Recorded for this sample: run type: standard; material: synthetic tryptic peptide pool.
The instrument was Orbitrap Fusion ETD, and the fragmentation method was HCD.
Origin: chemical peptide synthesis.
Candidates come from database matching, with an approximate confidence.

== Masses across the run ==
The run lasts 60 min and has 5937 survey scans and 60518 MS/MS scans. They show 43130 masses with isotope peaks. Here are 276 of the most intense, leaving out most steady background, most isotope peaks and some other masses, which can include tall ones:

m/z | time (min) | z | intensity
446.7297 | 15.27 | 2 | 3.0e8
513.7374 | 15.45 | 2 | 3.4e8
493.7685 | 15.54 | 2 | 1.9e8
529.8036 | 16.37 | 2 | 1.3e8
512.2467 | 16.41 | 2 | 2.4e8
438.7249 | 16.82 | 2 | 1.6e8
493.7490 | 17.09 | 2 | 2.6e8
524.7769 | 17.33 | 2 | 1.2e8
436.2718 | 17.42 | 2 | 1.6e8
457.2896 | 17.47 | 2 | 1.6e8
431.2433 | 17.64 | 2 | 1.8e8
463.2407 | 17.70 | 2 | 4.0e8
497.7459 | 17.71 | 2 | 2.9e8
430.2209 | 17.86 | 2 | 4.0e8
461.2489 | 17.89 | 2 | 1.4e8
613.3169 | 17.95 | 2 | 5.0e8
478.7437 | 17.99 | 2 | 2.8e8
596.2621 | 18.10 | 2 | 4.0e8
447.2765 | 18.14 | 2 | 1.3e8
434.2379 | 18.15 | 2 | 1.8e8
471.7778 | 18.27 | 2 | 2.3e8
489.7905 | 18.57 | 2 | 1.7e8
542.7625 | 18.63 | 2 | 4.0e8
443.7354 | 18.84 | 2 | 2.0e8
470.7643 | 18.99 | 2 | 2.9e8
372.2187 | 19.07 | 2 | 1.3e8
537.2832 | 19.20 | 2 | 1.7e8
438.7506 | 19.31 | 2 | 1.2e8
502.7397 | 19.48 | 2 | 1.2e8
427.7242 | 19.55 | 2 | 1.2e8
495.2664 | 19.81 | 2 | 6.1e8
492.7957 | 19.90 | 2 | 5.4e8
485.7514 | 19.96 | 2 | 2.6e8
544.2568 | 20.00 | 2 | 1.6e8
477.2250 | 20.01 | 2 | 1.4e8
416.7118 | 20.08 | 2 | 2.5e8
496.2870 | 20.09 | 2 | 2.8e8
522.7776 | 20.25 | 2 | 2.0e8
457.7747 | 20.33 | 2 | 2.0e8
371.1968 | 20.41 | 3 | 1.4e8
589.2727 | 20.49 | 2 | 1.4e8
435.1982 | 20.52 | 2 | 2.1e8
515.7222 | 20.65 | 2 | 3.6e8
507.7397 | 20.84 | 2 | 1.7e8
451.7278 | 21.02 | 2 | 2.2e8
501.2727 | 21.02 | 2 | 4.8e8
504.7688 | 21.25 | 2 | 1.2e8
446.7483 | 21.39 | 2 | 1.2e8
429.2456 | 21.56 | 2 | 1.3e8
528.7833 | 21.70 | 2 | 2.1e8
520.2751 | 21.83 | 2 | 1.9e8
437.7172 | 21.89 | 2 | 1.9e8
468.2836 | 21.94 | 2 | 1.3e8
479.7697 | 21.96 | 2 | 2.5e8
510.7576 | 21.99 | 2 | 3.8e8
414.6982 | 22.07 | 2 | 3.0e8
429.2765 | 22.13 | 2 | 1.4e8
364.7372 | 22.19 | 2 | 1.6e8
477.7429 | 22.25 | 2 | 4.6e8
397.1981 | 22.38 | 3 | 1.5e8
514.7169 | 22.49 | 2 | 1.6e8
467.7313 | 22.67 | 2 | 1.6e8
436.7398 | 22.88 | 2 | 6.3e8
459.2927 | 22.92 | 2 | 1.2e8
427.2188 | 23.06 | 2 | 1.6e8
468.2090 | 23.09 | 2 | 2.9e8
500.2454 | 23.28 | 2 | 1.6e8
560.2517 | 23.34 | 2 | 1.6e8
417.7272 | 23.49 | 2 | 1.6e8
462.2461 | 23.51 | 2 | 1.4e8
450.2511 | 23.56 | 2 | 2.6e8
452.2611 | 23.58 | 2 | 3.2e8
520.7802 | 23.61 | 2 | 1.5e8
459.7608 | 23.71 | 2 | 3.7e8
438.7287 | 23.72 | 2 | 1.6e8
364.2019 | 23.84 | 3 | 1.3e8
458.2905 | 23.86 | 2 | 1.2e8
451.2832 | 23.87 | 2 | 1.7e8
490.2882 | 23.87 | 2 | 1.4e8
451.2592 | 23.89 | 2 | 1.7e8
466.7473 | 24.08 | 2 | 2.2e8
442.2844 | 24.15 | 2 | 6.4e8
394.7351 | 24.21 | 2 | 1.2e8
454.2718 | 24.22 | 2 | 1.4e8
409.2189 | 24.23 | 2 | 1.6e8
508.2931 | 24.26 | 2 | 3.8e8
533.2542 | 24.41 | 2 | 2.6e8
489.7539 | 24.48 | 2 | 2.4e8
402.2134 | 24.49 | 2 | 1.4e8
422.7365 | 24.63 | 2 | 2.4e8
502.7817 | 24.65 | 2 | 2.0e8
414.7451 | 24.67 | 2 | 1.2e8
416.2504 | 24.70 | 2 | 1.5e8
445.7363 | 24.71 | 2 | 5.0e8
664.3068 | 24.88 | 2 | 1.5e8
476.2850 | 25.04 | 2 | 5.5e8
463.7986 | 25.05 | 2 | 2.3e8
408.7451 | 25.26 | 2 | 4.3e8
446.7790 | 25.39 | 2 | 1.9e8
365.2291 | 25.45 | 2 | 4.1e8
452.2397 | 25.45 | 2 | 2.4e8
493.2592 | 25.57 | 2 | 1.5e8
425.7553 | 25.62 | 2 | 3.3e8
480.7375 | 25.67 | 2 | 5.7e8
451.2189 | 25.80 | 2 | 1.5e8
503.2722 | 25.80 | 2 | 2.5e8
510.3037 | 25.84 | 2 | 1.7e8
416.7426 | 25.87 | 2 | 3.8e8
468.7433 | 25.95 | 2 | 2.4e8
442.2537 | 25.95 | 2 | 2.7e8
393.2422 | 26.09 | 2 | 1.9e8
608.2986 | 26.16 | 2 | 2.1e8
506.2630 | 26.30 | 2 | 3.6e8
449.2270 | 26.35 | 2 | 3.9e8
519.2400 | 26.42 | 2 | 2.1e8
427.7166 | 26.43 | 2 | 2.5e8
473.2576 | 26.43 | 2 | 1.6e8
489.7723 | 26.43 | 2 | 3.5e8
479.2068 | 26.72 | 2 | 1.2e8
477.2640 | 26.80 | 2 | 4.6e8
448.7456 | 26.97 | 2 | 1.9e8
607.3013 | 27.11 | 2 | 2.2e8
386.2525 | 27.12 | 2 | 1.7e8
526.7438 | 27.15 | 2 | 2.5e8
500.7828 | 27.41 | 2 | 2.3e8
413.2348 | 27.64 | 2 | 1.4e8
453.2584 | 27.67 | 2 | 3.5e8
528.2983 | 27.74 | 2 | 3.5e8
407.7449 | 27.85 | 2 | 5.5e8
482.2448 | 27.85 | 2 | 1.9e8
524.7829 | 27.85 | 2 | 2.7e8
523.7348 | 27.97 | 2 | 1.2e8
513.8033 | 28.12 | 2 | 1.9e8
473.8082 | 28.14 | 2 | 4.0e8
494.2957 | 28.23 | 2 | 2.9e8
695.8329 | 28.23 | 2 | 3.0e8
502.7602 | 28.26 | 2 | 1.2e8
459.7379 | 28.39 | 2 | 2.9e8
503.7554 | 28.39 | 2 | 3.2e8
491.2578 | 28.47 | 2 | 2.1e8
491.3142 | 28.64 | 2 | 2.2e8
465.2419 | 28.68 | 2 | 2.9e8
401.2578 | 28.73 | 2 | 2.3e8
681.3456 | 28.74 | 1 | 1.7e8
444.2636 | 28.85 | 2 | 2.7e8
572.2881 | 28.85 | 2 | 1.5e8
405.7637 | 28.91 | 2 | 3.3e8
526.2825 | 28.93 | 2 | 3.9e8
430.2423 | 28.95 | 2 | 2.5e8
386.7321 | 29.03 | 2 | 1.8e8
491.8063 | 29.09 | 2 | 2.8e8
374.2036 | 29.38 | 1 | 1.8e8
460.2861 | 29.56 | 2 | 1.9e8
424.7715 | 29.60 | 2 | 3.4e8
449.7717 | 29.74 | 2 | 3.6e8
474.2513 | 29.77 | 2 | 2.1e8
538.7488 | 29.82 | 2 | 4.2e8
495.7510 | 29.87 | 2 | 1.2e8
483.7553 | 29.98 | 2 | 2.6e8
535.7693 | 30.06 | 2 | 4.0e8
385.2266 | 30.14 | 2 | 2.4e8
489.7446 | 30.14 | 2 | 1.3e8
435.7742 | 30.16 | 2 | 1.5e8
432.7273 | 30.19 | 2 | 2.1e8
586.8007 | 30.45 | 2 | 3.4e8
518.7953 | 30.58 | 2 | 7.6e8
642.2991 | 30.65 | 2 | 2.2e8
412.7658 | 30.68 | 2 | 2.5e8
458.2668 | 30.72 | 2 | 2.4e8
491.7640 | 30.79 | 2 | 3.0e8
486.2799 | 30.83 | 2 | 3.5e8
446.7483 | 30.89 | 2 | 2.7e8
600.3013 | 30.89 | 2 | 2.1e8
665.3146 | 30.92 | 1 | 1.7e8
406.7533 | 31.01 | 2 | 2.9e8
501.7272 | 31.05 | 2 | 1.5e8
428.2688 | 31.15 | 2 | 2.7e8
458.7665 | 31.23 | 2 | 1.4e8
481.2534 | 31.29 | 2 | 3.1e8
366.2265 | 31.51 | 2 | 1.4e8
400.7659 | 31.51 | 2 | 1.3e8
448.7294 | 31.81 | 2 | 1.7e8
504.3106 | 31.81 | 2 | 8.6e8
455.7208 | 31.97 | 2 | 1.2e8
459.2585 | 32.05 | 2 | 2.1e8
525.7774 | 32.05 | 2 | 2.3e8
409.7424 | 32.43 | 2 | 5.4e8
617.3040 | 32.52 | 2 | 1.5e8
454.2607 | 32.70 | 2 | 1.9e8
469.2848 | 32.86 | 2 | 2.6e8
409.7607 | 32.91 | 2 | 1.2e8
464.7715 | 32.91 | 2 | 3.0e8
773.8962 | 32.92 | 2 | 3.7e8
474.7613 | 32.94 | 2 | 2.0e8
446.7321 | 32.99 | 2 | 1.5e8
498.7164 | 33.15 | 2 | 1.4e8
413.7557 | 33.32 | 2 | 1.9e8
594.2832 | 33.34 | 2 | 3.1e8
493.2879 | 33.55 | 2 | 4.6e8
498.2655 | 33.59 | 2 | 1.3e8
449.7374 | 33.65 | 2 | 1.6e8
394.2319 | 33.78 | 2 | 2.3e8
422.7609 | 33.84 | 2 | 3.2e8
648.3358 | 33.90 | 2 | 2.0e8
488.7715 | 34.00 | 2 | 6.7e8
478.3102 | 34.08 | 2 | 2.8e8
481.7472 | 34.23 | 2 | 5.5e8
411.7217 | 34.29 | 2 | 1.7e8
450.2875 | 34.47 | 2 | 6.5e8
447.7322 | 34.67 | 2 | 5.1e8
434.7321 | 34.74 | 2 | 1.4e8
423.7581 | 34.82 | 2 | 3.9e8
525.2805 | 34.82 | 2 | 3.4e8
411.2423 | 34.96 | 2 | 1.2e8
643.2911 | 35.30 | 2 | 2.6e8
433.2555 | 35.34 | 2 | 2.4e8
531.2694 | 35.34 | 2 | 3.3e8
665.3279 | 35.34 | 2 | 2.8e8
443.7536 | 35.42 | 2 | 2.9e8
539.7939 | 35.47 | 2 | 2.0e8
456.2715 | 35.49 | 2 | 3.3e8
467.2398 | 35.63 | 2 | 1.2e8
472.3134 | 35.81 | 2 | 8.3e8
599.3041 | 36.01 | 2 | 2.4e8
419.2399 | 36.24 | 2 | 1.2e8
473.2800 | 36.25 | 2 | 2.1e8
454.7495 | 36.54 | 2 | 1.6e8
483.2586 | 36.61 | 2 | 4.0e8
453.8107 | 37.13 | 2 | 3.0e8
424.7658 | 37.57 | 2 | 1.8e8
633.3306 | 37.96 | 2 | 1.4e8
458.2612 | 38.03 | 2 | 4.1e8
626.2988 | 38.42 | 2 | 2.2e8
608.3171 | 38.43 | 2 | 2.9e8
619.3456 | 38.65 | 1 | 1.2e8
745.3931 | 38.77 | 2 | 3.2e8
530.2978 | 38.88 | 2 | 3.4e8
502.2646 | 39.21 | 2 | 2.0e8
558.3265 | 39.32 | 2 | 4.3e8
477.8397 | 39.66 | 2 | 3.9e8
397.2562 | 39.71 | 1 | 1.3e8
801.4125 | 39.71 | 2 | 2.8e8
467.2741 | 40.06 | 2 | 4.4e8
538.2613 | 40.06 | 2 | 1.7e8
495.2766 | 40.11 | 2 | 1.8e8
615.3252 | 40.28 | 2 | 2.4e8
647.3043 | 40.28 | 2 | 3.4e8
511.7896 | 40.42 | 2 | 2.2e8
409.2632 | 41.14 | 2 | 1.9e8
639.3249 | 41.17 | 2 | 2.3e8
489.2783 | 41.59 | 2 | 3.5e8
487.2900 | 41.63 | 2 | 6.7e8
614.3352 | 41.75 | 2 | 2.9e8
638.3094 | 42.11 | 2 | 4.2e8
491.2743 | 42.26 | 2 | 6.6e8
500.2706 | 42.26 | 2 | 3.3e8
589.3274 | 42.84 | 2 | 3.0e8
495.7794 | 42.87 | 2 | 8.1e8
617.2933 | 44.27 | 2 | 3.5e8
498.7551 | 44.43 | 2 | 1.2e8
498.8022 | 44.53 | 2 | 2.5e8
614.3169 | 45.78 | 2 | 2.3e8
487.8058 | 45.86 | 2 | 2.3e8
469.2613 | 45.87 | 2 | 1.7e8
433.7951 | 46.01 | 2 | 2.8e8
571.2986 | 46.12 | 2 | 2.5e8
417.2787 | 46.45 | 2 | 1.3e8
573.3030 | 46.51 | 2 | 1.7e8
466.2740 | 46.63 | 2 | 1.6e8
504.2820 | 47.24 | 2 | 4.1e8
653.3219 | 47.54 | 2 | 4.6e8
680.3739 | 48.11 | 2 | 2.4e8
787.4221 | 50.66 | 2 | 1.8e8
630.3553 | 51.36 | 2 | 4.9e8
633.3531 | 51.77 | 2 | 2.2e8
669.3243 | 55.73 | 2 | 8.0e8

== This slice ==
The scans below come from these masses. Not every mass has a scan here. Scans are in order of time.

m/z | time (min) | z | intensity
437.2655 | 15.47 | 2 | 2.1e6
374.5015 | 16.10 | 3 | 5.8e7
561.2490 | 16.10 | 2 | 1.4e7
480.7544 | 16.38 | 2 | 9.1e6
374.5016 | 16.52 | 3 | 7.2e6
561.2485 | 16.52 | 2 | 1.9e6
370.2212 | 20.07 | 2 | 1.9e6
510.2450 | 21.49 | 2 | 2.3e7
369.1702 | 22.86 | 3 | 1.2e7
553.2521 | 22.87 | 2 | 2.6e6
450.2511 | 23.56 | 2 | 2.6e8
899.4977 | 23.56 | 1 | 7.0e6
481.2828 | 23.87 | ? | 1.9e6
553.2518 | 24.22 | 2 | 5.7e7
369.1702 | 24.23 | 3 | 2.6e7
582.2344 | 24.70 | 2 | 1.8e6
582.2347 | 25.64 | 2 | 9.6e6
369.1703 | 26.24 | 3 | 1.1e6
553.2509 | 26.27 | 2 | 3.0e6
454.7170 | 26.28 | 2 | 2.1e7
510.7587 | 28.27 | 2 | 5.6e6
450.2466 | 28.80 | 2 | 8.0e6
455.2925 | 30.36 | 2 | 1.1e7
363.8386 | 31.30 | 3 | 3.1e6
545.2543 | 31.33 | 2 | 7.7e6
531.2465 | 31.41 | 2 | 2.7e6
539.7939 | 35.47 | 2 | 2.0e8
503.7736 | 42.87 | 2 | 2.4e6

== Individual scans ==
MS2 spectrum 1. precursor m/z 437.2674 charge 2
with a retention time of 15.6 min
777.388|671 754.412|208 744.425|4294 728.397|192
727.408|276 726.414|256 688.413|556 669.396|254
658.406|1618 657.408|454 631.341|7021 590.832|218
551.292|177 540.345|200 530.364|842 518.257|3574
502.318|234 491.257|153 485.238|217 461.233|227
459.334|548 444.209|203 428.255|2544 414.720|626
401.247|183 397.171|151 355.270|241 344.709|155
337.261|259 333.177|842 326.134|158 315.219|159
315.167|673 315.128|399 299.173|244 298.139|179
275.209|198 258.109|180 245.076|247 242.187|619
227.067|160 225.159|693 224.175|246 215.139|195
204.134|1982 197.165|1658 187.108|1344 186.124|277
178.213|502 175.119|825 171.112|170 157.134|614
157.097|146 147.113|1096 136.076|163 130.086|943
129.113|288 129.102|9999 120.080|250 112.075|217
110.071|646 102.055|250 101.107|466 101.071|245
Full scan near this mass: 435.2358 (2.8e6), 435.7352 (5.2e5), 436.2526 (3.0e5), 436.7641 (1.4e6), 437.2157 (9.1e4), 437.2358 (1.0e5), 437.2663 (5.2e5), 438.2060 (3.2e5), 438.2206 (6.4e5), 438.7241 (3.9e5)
Annotated peaks:
Imm-Q	101.071
a1	101.107
Imm-E	102.055
y1-18	129.102
y1-17	130.086
y1	147.113
int(LG)	171.112
y2-18	186.124
y2-17	187.108
y2	204.134
b2-18	224.175
b2-17	225.159
b2	242.187
int(QE)	258.109
int(LGQ)	299.173
int(GQE)	315.128
y3-18	315.167
y3	333.177
b3-18	337.261
b3	355.270
prec-17^2	428.255
y4-17	444.209
y4	461.233
y5	518.257
b5	540.345
y6	631.341
b6	669.396
b7	726.414
y7	744.425
Possible sequences:
1. KLLGQEGK picked at isotope +1 | near certain

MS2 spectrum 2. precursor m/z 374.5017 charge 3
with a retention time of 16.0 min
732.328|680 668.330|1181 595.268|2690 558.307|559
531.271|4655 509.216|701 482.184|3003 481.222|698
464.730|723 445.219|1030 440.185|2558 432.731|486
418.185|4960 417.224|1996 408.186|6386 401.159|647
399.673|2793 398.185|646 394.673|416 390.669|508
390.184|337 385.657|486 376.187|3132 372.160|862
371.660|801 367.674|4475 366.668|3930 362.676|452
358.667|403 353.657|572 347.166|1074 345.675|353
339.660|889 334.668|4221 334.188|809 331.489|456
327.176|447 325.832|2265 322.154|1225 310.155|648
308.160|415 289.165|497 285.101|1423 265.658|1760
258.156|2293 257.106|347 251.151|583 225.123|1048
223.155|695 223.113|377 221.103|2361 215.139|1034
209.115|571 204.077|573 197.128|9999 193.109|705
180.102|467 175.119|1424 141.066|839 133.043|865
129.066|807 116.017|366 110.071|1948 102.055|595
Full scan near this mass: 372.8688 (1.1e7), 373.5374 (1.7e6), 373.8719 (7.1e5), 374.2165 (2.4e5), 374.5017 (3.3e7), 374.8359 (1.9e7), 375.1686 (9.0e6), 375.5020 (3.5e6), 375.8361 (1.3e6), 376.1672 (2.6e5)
Annotated peaks:
a1	102.055
Imm-H	110.071
Imm-C(cam)	133.043
y1	175.119
a2	215.139
b2-18	225.123
y2-64	258.156
y2	322.154
y7^3	331.489
y5-64^2	334.668
y5^2	366.668
b3-18	372.160
int(LM(ox)H)	398.185
y6-64^2	408.186
y3-64	418.185
y6^2	440.185
y3	482.184
b4-18	509.216
y4-64	531.271
y4	595.268
y5-64	668.330
y5	732.328
Possible sequences:
1. ELM(ox)HLC(cam)M(ox)R | near certain

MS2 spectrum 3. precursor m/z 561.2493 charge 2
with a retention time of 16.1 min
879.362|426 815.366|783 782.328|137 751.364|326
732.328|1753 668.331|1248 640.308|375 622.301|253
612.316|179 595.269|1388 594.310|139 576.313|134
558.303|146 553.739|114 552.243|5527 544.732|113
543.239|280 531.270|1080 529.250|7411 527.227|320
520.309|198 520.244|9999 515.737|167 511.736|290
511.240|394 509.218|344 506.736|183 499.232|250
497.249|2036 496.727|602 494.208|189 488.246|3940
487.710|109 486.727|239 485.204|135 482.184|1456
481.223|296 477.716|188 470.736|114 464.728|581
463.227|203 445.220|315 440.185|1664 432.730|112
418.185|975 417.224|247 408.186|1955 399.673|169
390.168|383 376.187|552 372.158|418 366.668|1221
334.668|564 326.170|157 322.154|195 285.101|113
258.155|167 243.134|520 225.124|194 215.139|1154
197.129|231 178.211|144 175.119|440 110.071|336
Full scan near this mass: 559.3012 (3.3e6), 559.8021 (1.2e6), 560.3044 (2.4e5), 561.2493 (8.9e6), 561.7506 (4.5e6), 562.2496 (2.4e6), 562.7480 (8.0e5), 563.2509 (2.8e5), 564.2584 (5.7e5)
The same neutral mass as scan 2, in a different charge state and at about the same time. Shared peaks include scan 2's y1, y2, y3, y4, y5, y5^2 and y6^2.
Annotated peaks:
Imm-H	110.071
y1	175.119
a2	215.139
b2-18	225.124
b2	243.134
y2-64	258.155
y2	322.154
b3-64	326.170
y5-64^2	334.668
y5^2	366.668
b3-18	372.158
b3	390.168
y6-64^2	408.186
y3-64	418.185
y6^2	440.185
b4-64	463.227
y7-64^2	464.728
y3	482.184
y7^2	496.727
a4	499.232
b4-18	509.218
b4	527.227
prec-64^2	529.250
y4-64	531.270
prec-18^2	552.243
b5-64	576.313
y4	595.269
a5	612.316
b5-18	622.301
b5	640.308
y5-64	668.331
y5	732.328
b6-18	782.328
y6-64	815.366
y6	879.362
Possible sequences:
1. ELM(ox)HLC(cam)M(ox)R | near certain

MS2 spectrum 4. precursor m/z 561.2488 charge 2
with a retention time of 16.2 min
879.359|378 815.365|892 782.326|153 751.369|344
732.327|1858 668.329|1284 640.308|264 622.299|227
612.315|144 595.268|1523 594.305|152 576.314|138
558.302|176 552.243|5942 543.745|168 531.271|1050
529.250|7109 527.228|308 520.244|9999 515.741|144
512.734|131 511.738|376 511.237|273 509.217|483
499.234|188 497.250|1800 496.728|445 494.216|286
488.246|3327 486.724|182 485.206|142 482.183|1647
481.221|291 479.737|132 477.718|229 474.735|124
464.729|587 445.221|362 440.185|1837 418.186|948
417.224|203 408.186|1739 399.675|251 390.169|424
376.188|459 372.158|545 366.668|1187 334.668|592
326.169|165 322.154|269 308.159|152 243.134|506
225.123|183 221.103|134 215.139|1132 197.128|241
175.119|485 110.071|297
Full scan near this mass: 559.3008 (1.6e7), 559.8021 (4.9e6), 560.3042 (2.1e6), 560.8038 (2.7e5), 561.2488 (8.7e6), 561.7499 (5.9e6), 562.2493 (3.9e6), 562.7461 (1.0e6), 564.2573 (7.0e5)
The same neutral mass as scan 2, in a different charge state and at about the same time. The peaks in common include that scan's y1, y2, y3, y4, y5, y5^2 and y6^2.
Annotated peaks:
Imm-H	110.071
y1	175.119
a2	215.139
b2-18	225.123
b2	243.134
y2	322.154
b3-64	326.169
y5-64^2	334.668
y5^2	366.668
b3-18	372.158
b3	390.169
y6-64^2	408.186
y3-64	418.186
y6^2	440.185
y7-64^2	464.729
y3	482.183
y7^2	496.728
a4	499.234
b4-18	509.217
b4	527.228
prec-64^2	529.250
y4-64	531.271
prec-18^2	552.243
b5-64	576.314
y4	595.268
a5	612.315
b5-18	622.299
b5	640.308
y5-64	668.329
y5	732.327
b6-18	782.326
y6-64	815.365
y6	879.359
Possible sequences:
1. ELM(ox)HLC(cam)M(ox)R | near certain

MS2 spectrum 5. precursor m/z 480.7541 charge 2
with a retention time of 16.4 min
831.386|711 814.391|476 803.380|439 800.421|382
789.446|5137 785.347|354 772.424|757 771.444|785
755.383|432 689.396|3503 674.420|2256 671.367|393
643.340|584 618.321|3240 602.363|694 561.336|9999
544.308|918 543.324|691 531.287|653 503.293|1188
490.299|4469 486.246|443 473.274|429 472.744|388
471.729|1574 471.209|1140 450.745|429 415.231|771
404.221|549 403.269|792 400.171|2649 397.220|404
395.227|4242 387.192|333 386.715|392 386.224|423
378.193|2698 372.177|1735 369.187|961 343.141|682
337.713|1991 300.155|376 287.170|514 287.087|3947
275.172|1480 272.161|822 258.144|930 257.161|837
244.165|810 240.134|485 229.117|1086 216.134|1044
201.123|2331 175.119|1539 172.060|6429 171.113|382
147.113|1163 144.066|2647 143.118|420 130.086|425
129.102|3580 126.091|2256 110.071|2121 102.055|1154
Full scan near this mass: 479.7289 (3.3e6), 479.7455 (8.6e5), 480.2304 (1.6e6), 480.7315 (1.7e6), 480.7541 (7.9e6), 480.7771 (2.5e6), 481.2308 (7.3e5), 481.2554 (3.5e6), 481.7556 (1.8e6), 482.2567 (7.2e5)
Annotated peaks:
Imm-E	102.055
y1-18	129.102
y1-17	130.086
a1	144.066
y1	147.113
b1	172.060
int(DL-28)	201.123
int(SK)	216.134
int(DL)	229.117
y2-18	257.161
y2-17	258.144
int(LAS)	272.161
y2	275.172
b2	287.087
int(ASK)	287.170
int(DLA)	300.155
y6^2	337.713
a3	372.177
y7-18^2	386.224
y7-17^2	386.715
y7^2	395.227
b3	400.171
y3	403.269
int(ASKQ)	415.231
b4	471.209
y4-17	473.274
y4	490.299
y5-18	543.324
y5-17	544.308
y5	561.336
y6	674.420
y7-17	772.424
y7	789.446
b7	814.391
Possible sequences:
1. (ac)-EDLASKQK | very likely

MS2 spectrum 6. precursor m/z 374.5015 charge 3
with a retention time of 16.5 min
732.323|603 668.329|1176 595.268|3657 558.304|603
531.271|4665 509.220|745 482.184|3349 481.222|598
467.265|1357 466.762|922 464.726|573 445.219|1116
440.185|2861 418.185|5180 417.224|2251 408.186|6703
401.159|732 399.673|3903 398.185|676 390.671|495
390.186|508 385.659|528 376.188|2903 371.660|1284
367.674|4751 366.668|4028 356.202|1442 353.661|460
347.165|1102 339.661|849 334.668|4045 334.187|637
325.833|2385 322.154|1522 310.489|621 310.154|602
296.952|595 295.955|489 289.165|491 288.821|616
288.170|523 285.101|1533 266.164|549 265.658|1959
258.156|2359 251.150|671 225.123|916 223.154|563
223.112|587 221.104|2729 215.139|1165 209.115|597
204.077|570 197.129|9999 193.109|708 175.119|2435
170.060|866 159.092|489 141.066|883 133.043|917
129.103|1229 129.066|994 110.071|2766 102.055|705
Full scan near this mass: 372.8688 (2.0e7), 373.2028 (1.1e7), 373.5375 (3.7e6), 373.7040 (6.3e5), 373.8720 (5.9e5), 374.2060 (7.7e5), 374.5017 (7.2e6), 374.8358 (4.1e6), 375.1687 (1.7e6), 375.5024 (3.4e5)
The same neutral mass as scan 4, in a different charge state and at about the same time. Recurring here: scan 4's y1, y2, y3, y4, y5, y5^2 and y6^2.
Annotated peaks:
a1	102.055
Imm-H	110.071
Imm-C(cam)	133.043
y1	175.119
a2	215.139
b2-18	225.123
y2-64	258.156
y2	322.154
y5-64^2	334.668
y5^2	366.668
int(LM(ox)H)	398.185
y6-64^2	408.186
y3-64	418.185
y6^2	440.185
y3	482.184
b4-18	509.220
y4-64	531.271
y4	595.268
y5-64	668.329
y5	732.323
Possible sequences:
1. ELM(ox)HLC(cam)M(ox)R | near certain

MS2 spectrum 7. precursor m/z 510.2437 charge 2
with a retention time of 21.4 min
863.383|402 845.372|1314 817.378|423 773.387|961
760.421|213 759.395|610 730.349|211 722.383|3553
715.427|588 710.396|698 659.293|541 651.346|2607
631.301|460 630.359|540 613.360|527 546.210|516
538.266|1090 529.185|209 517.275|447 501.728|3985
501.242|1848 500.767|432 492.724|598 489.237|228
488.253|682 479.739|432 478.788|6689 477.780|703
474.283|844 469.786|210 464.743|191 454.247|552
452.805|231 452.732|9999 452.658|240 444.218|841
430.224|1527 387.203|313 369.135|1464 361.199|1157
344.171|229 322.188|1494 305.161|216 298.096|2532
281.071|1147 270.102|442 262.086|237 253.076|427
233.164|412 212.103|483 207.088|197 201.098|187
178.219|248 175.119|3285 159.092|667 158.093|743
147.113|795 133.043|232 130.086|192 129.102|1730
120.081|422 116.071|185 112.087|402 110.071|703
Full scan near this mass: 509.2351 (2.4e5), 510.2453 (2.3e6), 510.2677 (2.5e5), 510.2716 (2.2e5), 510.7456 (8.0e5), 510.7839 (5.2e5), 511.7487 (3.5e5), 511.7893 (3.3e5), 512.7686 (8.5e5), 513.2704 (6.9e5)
Annotated peaks:
Imm-H	110.071
Imm-R-17	112.087
Imm-F	120.081
a1	133.043
y1-17	158.093
y1	175.119
a2	270.102
b2	298.096
y2-17	305.161
y2	322.188
b3	369.135
y7^2	430.224
prec-17^2	501.728
y4	538.266
y5	651.346
y6	722.383
Possible sequences:
1. C(cam)HALSEFR | very likely

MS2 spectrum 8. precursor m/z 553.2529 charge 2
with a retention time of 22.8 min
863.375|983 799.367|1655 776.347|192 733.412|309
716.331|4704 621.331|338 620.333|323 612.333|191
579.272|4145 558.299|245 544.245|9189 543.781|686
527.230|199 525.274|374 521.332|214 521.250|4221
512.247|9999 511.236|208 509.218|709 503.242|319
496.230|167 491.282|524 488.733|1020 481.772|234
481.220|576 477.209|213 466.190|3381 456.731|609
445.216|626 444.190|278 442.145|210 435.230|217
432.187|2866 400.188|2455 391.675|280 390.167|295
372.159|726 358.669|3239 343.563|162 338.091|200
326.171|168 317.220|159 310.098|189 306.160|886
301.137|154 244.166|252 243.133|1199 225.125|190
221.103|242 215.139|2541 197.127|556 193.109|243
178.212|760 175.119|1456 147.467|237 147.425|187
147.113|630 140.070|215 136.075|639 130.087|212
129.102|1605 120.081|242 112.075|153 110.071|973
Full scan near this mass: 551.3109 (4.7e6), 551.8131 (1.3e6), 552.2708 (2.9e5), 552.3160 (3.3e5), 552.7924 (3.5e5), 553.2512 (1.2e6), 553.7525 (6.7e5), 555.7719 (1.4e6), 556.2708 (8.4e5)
Against scan 6, this peptide measures about 15.99 Da lighter. Recurring here: scan 6's y1. Shifted by that mass, divided by the ion's charge: scan 6's y2 to 306.160, y3 to 466.190, y4 to 579.272, y5 to 716.331, y5^2 to 358.669.
Annotated peaks:
Imm-H	110.071
y1	175.119
a2	215.139
b2-18	225.125
b2	243.133
y2	306.160
b3-64	326.171
y5^2	358.669
b3-18	372.159
b3	390.167
b6-18^2	391.675
y6-64^2	400.188
y6^2	432.187
y7-64^2	456.731
y3	466.190
y7^2	488.733
b4-18	509.218
prec-64^2	521.250
b4	527.230
prec-18^2	544.245
y4	579.272
y5	716.331
y6-64	799.367
y6	863.375
Possible sequences:
1. ELM(ox)HLC(cam)MR | near certain

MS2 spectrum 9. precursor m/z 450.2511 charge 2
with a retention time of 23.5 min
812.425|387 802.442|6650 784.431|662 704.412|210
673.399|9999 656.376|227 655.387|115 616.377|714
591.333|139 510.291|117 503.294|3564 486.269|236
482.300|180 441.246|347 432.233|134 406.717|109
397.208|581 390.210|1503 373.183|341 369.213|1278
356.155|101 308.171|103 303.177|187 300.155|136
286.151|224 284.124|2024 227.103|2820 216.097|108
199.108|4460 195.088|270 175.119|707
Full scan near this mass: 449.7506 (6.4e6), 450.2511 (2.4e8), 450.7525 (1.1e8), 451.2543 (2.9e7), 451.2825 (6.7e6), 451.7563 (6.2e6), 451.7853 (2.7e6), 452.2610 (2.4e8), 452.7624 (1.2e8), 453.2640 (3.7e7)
Annotated peaks:
y1	175.119
a2	199.108
int(SQ)	216.097
b2	227.103
b3	284.124
y2-17	286.151
int(EGI)	300.155
y2	303.177
a4	369.213
y3-17	373.183
y3	390.210
b4	397.208
prec-18^2	441.246
a5	482.300
y4-17	486.269
y4	503.294
b5	510.291
y5	616.377
y6-18	655.387
y6-17	656.376
y6	673.399
y7-18	784.431
y7	802.442
Possible sequences:
1. PEGILSQR | near certain

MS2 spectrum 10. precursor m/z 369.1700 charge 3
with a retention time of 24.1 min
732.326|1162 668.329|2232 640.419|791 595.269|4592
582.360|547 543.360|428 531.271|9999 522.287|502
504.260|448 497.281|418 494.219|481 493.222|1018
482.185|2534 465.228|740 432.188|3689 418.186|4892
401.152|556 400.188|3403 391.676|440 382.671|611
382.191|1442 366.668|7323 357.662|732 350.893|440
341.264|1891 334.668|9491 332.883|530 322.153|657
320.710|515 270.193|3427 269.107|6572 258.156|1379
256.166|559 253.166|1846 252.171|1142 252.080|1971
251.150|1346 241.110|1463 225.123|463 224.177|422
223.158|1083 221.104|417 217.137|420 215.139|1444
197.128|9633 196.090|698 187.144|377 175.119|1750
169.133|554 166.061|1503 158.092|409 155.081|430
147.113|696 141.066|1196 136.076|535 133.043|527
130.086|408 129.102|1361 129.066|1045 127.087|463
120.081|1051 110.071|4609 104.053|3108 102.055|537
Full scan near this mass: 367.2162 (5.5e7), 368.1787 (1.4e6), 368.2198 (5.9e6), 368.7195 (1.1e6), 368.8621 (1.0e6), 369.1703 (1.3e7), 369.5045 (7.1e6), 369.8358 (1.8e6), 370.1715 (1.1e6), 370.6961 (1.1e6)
Compared with scan 6, the neutral mass is about 15.99 Da lighter. Recurring here: scan 6's y1, y2, y3, y4, y5 and y5^2. Shifted by that mass, divided by the ion's charge: scan 6's y6^2 to 432.188.
Annotated peaks:
a1	102.055
Imm-M	104.053
Imm-H	110.071
Imm-C(cam)	133.043
y1-17	158.092
y1	175.119
a2	215.139
b2-18	225.123
y2-64	258.156
y2	322.153
y5-64^2	334.668
y5^2	366.668
int(LMH)	382.191
y6-64^2	400.188
y3-64	418.186
y6^2	432.188
y3	482.185
b4-18	493.222
y4-64	531.271
y4	595.269
y5-64	668.329
y5	732.326
Possible sequences:
1. ELMHLC(cam)M(ox)R | near certain

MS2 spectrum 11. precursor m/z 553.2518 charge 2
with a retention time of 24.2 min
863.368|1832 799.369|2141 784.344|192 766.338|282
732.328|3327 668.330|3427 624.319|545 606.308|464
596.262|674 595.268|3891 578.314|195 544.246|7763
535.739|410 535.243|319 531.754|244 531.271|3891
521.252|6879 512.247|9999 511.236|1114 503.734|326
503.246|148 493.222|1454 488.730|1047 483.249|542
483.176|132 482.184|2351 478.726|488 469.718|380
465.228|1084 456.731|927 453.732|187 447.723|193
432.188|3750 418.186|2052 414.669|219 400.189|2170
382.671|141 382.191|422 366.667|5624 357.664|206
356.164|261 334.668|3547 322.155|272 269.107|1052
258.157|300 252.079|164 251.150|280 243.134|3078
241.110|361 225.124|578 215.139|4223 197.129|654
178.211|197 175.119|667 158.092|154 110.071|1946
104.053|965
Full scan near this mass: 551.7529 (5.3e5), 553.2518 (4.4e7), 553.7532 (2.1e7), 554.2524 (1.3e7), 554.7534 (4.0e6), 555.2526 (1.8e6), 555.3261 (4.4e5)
The same neutral mass as scan 10, at another charge and at about the same time. The peaks in common include scan 10's y1, y2, y3, y4, y5, y5^2 and y6^2.
Annotated peaks:
Imm-M	104.053
Imm-H	110.071
y1-17	158.092
y1	175.119
a2	215.139
b2-18	225.124
int(MH-28)	241.110
b2	243.134
int(HL)	251.150
y2-64	258.157
int(MH)	269.107
y2	322.155
y5-64^2	334.668
b3-18	356.164
y5^2	366.667
int(LMH)	382.191
y6-64^2	400.189
y3-64	418.186
y6^2	432.188
y7-64^2	456.731
y3	482.184
y7^2	488.730
b4-18	493.222
b4	511.236
prec-64^2	521.252
y4-64	531.271
prec-18^2	544.246
y4	595.268
b5-18	606.308
b5	624.319
y5-64	668.330
y5	732.328
b6-18	766.338
b6	784.344
y6-64	799.369
y6	863.368
Possible sequences:
1. ELMHLC(cam)M(ox)R | near certain

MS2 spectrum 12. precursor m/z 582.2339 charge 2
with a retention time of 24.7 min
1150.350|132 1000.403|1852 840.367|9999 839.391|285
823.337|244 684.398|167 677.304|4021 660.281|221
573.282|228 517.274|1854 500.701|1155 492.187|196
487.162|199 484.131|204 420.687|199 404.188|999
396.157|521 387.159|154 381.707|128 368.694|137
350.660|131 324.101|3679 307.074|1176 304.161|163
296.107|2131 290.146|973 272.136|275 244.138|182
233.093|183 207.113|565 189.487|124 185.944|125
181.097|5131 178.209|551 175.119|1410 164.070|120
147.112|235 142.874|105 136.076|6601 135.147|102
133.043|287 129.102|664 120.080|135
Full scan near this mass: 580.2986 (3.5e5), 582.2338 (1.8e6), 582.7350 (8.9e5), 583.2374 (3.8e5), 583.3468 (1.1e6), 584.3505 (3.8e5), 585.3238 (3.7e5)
Annotated peaks:
Imm-C(cam)	133.043
Imm-Y	136.076
y1	175.119
y2-18	272.136
y2	290.146
a2	296.107
b2	324.101
y3-17	387.159
y3	404.188
y6^2	420.687
int(C(cam)YC(cam))	484.131
b3	487.162
y7-17^2	492.187
y7^2	500.701
y4	517.274
y5-17	660.281
y5	677.304
y6-17	823.337
y6	840.367
y7	1000.403
Possible sequences:
1. YC(cam)YC(cam)LNN(deam)R | very likely

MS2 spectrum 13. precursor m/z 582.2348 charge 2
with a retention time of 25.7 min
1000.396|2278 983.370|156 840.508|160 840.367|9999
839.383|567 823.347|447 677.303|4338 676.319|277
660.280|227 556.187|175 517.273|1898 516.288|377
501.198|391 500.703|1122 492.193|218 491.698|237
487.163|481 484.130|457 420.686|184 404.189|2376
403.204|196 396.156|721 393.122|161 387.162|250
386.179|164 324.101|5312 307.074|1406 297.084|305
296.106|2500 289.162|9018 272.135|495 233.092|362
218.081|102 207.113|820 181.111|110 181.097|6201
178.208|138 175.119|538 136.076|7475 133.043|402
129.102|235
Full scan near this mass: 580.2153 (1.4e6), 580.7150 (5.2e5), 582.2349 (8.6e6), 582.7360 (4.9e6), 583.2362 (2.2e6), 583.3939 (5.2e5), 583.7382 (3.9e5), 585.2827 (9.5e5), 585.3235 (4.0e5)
The same precursor as scan 12. A modification may sit on another residue here, which would move the fragments between the two sites. Recurring here: that scan's y1, y3, y4, y5, y6, y6^2, y7 and y7^2.
Annotated peaks:
Imm-C(cam)	133.043
Imm-Y	136.076
y1	175.119
y2-17	272.135
y2	289.162
a2	296.106
b2	324.101
y3-18	386.179
y3-17	387.162
y3	404.189
y6^2	420.686
int(C(cam)YC(cam))	484.130
b3	487.163
y7-17^2	492.193
y7^2	500.703
y4	517.273
y5-17	660.280
y5	677.303
y6-17	823.347
y6	840.367
y7-17	983.370
y7	1000.396
Possible sequences:
1. YC(cam)YC(cam)LN(deam)NR | near certain

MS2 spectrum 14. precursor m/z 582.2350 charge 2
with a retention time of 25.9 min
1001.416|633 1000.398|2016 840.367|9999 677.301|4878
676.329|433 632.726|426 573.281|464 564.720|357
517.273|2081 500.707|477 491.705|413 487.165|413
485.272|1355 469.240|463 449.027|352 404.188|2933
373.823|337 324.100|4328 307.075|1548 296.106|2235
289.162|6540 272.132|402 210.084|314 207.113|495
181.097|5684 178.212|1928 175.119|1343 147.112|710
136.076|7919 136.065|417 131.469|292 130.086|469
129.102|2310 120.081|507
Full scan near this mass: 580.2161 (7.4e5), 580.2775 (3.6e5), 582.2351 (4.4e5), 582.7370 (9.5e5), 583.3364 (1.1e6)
Same precursor as scan 13 and at about the same time. The peaks in common include that scan's y1, y2, y3, y4, y5, y6, y7 and y7^2.
Annotated peaks:
Imm-Y	136.076
y1	175.119
y2-17	272.132
y2	289.162
a2	296.106
b2	324.100
y3	404.188
b3	487.165
y7^2	500.707
y4	517.273
y5	677.301
y6	840.367
y7	1000.398
Possible sequences:
1. YC(cam)YC(cam)LN(deam)NR | near certain

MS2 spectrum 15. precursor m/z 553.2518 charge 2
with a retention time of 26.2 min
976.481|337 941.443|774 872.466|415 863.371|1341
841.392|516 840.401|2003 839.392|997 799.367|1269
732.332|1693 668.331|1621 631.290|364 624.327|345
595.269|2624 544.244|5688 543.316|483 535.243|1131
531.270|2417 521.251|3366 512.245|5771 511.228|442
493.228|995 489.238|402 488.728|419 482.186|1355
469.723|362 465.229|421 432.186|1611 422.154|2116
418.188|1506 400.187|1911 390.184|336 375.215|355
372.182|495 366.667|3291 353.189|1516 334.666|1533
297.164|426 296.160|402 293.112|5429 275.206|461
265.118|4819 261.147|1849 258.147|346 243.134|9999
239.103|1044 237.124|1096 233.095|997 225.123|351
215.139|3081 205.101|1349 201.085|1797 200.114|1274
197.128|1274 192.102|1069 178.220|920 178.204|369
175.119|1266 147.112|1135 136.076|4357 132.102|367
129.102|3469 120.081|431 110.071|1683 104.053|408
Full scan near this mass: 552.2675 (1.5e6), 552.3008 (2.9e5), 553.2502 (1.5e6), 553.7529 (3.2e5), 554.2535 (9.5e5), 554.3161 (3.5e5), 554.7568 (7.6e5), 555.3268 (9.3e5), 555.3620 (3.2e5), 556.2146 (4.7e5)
Same precursor as scan 11, but 2 min later. Recurring here: that scan's y1, y3, y4, y5, y5^2, y6, y6^2 and y7^2.
Annotated peaks:
Imm-M	104.053
Imm-H	110.071
y1	175.119
a2	215.139
b2-18	225.123
b2	243.134
y5-64^2	334.666
y5^2	366.667
y6-64^2	400.187
y3-64	418.188
y6^2	432.186
y3	482.186
y7^2	488.728
b4-18	493.228
b4	511.228
prec-64^2	521.251
y4-64	531.270
prec-18^2	544.244
y4	595.269
b5	624.327
y5-64	668.331
y5	732.332
y6-64	799.367
y6	863.371
Possible sequences:
1. ELMHLC(cam)M(ox)R | near certain

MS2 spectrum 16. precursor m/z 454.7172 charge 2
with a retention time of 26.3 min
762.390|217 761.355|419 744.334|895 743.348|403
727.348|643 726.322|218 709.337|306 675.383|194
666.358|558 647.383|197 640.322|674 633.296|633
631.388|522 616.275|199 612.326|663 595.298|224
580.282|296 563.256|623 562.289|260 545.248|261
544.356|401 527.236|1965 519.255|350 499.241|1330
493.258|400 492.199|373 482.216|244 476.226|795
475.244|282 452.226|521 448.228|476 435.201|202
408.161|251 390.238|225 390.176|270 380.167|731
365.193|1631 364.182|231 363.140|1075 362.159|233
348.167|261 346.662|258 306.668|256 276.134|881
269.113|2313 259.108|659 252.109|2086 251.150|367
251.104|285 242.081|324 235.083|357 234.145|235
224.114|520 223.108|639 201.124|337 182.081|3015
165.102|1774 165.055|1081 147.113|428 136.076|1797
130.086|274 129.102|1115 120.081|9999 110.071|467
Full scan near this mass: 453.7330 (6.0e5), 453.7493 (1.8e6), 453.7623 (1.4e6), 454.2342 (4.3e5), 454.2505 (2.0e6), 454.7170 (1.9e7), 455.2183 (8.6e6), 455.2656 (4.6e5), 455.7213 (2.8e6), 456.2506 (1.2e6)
Annotated peaks:
Imm-H	110.071
Imm-F	120.081
Imm-Y	136.076
y1	182.081
int(IS)	201.124
int(NH-28)	224.114
y2-18	251.104
int(HI)	251.150
int(NH)	252.109
b2-17	259.108
y2	269.113
b2	276.134
b6^2	364.182
int(NHI)	365.193
int(QNH)	380.167
b3	390.176
int(NHIS)	452.226
a4	499.241
y4	519.255
b4	527.236
a5	612.326
y5-17	616.275
y5	633.296
b5	640.322
b6-18	709.337
b6	727.348
y6-18	743.348
y6-17	744.334
y6	761.355
Possible sequences:
1. FQNHISY | near certain

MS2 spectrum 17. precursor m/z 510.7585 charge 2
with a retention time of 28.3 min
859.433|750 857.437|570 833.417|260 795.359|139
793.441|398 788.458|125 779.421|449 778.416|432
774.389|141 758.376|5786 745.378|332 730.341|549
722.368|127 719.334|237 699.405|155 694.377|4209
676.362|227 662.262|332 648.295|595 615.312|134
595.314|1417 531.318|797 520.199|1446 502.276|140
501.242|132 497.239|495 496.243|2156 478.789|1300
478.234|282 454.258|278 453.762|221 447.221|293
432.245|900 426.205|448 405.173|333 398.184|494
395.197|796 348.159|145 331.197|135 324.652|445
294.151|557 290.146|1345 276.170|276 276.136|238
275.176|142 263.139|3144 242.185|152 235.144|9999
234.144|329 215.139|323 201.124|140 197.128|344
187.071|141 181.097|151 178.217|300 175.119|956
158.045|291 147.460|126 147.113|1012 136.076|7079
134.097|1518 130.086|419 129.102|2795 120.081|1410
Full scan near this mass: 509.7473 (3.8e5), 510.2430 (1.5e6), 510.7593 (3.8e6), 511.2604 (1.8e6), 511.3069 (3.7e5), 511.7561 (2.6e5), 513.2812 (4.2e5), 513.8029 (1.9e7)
Annotated peaks:
y1-18	129.102
y1-17	130.086
Imm-Y	136.076
y1	147.113
int(VT)	201.124
a2	235.144
b2	263.139
y2-18	276.136
y2	294.151
y3-64	331.197
y3	395.197
b3	426.205
y4-64	432.245
y4-18	478.234
y4	496.243
y5-64	531.318
y5	595.314
y6-64	694.377
y6	758.376
y7-64	793.441
y7	857.437
Possible sequences:
1. YVYVTTM(ox)K | near certain

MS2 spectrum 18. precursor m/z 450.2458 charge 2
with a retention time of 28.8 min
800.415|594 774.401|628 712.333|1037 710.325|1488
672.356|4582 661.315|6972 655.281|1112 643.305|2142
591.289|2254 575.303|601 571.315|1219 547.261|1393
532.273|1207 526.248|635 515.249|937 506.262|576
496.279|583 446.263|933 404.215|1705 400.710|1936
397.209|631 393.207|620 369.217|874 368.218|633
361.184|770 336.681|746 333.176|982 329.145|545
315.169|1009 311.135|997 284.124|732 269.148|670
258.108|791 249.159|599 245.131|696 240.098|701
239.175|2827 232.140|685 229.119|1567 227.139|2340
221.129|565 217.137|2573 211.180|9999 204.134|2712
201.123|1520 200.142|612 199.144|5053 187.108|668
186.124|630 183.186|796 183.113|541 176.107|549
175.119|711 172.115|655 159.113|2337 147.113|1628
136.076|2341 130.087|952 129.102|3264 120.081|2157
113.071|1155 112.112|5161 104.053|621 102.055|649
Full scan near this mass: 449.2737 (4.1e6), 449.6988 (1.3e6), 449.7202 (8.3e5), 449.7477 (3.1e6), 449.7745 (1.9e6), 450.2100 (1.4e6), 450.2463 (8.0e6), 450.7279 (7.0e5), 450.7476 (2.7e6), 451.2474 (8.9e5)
Annotated peaks:
Imm-E	102.055
y1-18	129.102
y1-17	130.087
y1	147.113
y2-18	186.124
y2-17	187.108
y2	204.134
a2	211.180
b2	239.175
int(AEG-18)	240.098
int(AEG)	258.108
int(EQA-18)	311.135
y3-18	315.169
int(EQA)	329.145
y3	333.176
b3	368.218
y4	404.215
b4	496.279
y5-17	515.249
y5	532.273
y6-18	643.305
y6	661.315
y7	774.401
Possible sequences:
1. (+26)-VLEQAEGK | likely

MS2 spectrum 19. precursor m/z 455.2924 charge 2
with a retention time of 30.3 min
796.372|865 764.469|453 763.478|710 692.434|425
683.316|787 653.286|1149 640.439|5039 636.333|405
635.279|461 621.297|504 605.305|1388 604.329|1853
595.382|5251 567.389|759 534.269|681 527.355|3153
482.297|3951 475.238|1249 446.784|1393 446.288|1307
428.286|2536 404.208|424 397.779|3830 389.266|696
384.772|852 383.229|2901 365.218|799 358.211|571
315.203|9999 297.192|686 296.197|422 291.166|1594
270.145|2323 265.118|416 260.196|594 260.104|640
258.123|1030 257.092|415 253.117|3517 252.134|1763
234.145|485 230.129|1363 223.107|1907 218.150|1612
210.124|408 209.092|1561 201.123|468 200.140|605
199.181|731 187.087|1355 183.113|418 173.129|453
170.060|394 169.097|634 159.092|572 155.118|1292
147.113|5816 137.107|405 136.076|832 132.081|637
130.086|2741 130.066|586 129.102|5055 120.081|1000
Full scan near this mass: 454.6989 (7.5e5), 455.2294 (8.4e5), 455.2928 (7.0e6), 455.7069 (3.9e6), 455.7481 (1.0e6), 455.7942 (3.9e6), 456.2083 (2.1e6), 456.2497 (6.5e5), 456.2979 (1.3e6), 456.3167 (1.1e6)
Annotated peaks:
y1-18	129.102
y1-17	130.086
y1	147.113
int(PA)	169.097
y2-18	200.140
y2-17	201.123
y2	218.150
b2-18	252.134
b2-17	253.117
b2	270.145
y3-18	297.192
y3	315.203
b3-18	365.218
b3	383.229
y7^2	384.772
y4	428.286
prec-18^2	446.288
b4	482.297
y5	527.355
a5	567.389
b5	595.382
y6	640.439
b6	692.434
b7	763.478
Possible sequences:
1. (+26)-DKLVLPAK | very likely

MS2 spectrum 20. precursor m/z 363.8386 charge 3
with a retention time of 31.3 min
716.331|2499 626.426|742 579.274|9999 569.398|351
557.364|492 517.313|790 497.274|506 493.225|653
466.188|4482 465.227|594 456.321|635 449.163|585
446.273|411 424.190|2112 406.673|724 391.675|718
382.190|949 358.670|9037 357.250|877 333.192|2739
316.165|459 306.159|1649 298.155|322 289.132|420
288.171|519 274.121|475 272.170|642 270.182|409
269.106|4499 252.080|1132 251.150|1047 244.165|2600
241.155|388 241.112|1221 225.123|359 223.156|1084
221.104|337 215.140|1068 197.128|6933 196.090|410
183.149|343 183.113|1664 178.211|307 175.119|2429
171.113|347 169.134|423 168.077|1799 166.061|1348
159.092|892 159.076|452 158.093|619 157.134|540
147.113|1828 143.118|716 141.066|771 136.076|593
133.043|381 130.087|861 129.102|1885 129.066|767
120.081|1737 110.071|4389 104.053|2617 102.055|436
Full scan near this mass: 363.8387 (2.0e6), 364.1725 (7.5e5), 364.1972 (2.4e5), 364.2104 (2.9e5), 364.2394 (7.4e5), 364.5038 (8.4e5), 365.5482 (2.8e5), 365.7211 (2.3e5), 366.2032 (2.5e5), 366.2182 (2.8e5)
Compared with scan 10, the neutral mass is about 15.99 Da lighter. Recurring here: that scan's y1. Shifted by that mass, divided by the ion's charge: scan 10's y2 to 306.159, y3 to 466.188, y4 to 579.274, y5 to 716.331, y5^2 to 358.670.
Annotated peaks:
a1	102.055
Imm-M	104.053
Imm-H	110.071
Imm-C(cam)	133.043
y1-17	158.093
y1	175.119
a2	215.140
int(HL-28)	223.156
b2-18	225.123
int(MH-28)	241.112
int(HL)	251.150
int(MH)	269.106
int(LC(cam))	274.121
y2-17	289.132
y2	306.159
y5^2	358.670
int(LMH)	382.190
y6^2	424.190
y3-17	449.163
y3	466.188
b4-18	493.225
y4	579.274
y5	716.331
Possible sequences:
1. ELMHLC(cam)MR | near certain

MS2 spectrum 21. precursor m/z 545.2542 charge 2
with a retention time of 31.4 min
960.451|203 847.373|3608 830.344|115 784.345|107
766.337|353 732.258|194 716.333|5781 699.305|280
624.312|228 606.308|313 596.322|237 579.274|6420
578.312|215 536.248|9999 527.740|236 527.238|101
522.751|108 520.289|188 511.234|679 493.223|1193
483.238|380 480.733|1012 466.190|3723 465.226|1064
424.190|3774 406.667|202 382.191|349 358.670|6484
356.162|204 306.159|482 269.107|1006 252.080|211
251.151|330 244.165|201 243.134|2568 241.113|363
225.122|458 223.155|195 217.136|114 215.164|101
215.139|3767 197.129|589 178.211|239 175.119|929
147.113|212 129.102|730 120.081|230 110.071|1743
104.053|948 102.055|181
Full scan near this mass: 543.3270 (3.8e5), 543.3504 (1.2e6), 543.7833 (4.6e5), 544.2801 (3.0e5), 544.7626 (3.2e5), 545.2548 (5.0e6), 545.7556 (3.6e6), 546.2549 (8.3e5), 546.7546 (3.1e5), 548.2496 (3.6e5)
Same neutral mass as scan 20, in a different charge state and at about the same time. Recurring here: that scan's y1, y2, y3, y4, y5, y5^2 and y6^2.
Annotated peaks:
a1	102.055
Imm-M	104.053
Imm-H	110.071
y1	175.119
a2	215.139
int(HL-28)	223.155
b2-18	225.122
int(MH-28)	241.113
b2	243.134
int(HL)	251.151
int(MH)	269.107
y2	306.159
b3-18	356.162
y5^2	358.670
int(LMH)	382.191
y6^2	424.190
y3	466.190
y7^2	480.733
a4	483.238
b4-18	493.223
b4	511.234
prec-18^2	536.248
y4	579.274
a5	596.322
b5-18	606.308
b5	624.312
y5-17	699.305
y5	716.333
b6-18	766.337
b6	784.345
y6-17	830.344
y6	847.373
y7	960.451
Possible sequences:
1. ELMHLC(cam)MR | near certain

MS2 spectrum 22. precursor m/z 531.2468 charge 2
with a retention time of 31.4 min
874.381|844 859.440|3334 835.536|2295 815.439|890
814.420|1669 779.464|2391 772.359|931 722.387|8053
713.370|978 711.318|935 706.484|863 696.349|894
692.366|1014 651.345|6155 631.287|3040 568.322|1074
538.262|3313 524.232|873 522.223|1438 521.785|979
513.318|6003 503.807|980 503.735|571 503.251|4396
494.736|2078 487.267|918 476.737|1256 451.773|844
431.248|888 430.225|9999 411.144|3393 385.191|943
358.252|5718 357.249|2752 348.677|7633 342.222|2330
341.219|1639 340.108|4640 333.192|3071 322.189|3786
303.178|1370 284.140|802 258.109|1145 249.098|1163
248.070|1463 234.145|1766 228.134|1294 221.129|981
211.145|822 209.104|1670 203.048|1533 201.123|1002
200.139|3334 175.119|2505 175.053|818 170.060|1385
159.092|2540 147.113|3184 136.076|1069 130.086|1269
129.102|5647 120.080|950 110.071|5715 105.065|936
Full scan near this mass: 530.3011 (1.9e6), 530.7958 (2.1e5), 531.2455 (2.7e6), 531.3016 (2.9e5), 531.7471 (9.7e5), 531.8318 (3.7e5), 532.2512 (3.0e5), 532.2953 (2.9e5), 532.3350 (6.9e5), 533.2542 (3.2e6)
Compared with scan 7, this peptide measures about 42.01 Da heavier. The peaks in common include that scan's y1, y2, y4, y5, y6 and y7^2. Shifted by that mass: that scan's b2 to 340.108, b3 to 411.144.
Annotated peaks:
Imm-H	110.071
Imm-F	120.080
a1	175.053
y1	175.119
b1	203.048
y2	322.189
b2	340.108
b3	411.144
y7^2	430.225
b4	524.232
y4	538.262
y5	651.345
y6	722.387
y7	859.440
Possible sequences:
1. (ac)-C(cam)HALSEFR | very likely

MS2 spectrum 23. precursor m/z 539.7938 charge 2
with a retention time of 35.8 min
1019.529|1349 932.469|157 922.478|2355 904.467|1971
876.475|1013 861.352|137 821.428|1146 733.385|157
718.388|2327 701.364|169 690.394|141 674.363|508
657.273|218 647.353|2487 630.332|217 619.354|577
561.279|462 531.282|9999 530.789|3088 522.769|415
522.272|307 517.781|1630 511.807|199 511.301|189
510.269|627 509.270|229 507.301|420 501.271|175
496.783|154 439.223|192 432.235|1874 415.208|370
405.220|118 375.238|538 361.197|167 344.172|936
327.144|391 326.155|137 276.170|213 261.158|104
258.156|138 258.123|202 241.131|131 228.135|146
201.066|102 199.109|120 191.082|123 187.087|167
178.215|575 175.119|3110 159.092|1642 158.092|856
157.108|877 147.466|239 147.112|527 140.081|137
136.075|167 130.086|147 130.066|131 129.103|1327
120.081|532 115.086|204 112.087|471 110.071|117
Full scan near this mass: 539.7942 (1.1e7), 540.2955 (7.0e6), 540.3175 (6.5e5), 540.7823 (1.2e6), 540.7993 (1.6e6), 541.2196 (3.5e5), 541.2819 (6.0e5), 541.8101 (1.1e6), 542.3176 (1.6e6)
Annotated peaks:
Imm-R-17	112.087
Imm-F	120.081
y1-18	157.108
y1-17	158.092
Imm-W	159.092
y1	175.119
b2-17	241.131
int(AW)	258.123
b2	258.156
int(FL)	261.158
y2-17	344.172
y2	361.197
b3	405.220
y3-17	415.208
y3	432.235
prec-18^2	530.789
prec-17^2	531.282
y4	561.279
a5	619.354
b5	647.353
y5	674.363
a6	690.394
b6-17	701.364
b6	718.388
y6	821.428
a7	876.475
b7	904.467
y7	922.478
Possible sequences:
1. RTFLEAWR | near certain

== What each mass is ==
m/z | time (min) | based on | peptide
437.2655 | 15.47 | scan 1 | KLLGQEGK picked at isotope +1
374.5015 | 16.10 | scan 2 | ELM(ox)HLC(cam)M(ox)R
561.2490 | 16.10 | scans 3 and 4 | ELM(ox)HLC(cam)M(ox)R
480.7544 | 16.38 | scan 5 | (ac)-EDLASKQK
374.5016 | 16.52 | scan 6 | ELM(ox)HLC(cam)M(ox)R
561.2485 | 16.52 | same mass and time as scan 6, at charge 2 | ELM(ox)HLC(cam)M(ox)R
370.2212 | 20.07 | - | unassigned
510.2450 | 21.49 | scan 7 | C(cam)HALSEFR
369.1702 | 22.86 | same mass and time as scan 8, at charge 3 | ELM(ox)HLC(cam)MR
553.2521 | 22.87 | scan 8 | ELM(ox)HLC(cam)MR
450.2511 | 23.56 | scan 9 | PEGILSQR
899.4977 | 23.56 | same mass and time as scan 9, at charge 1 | PEGILSQR
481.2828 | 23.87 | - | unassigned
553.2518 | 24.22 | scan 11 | ELMHLC(cam)M(ox)R
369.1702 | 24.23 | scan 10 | ELMHLC(cam)M(ox)R
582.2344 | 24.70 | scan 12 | YC(cam)YC(cam)LNN(deam)R
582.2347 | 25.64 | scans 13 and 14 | YC(cam)YC(cam)LN(deam)NR
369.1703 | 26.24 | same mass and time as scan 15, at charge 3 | ELMHLC(cam)M(ox)R
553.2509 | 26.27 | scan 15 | ELMHLC(cam)M(ox)R
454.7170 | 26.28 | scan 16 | FQNHISY
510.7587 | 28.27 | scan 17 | YVYVTTM(ox)K
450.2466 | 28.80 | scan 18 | (+26)-VLEQAEGK (uncertain)
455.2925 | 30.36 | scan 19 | (+26)-DKLVLPAK
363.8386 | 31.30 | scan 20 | ELMHLC(cam)MR
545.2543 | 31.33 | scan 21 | ELMHLC(cam)MR
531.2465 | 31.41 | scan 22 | (ac)-C(cam)HALSEFR
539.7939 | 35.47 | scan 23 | RTFLEAWR
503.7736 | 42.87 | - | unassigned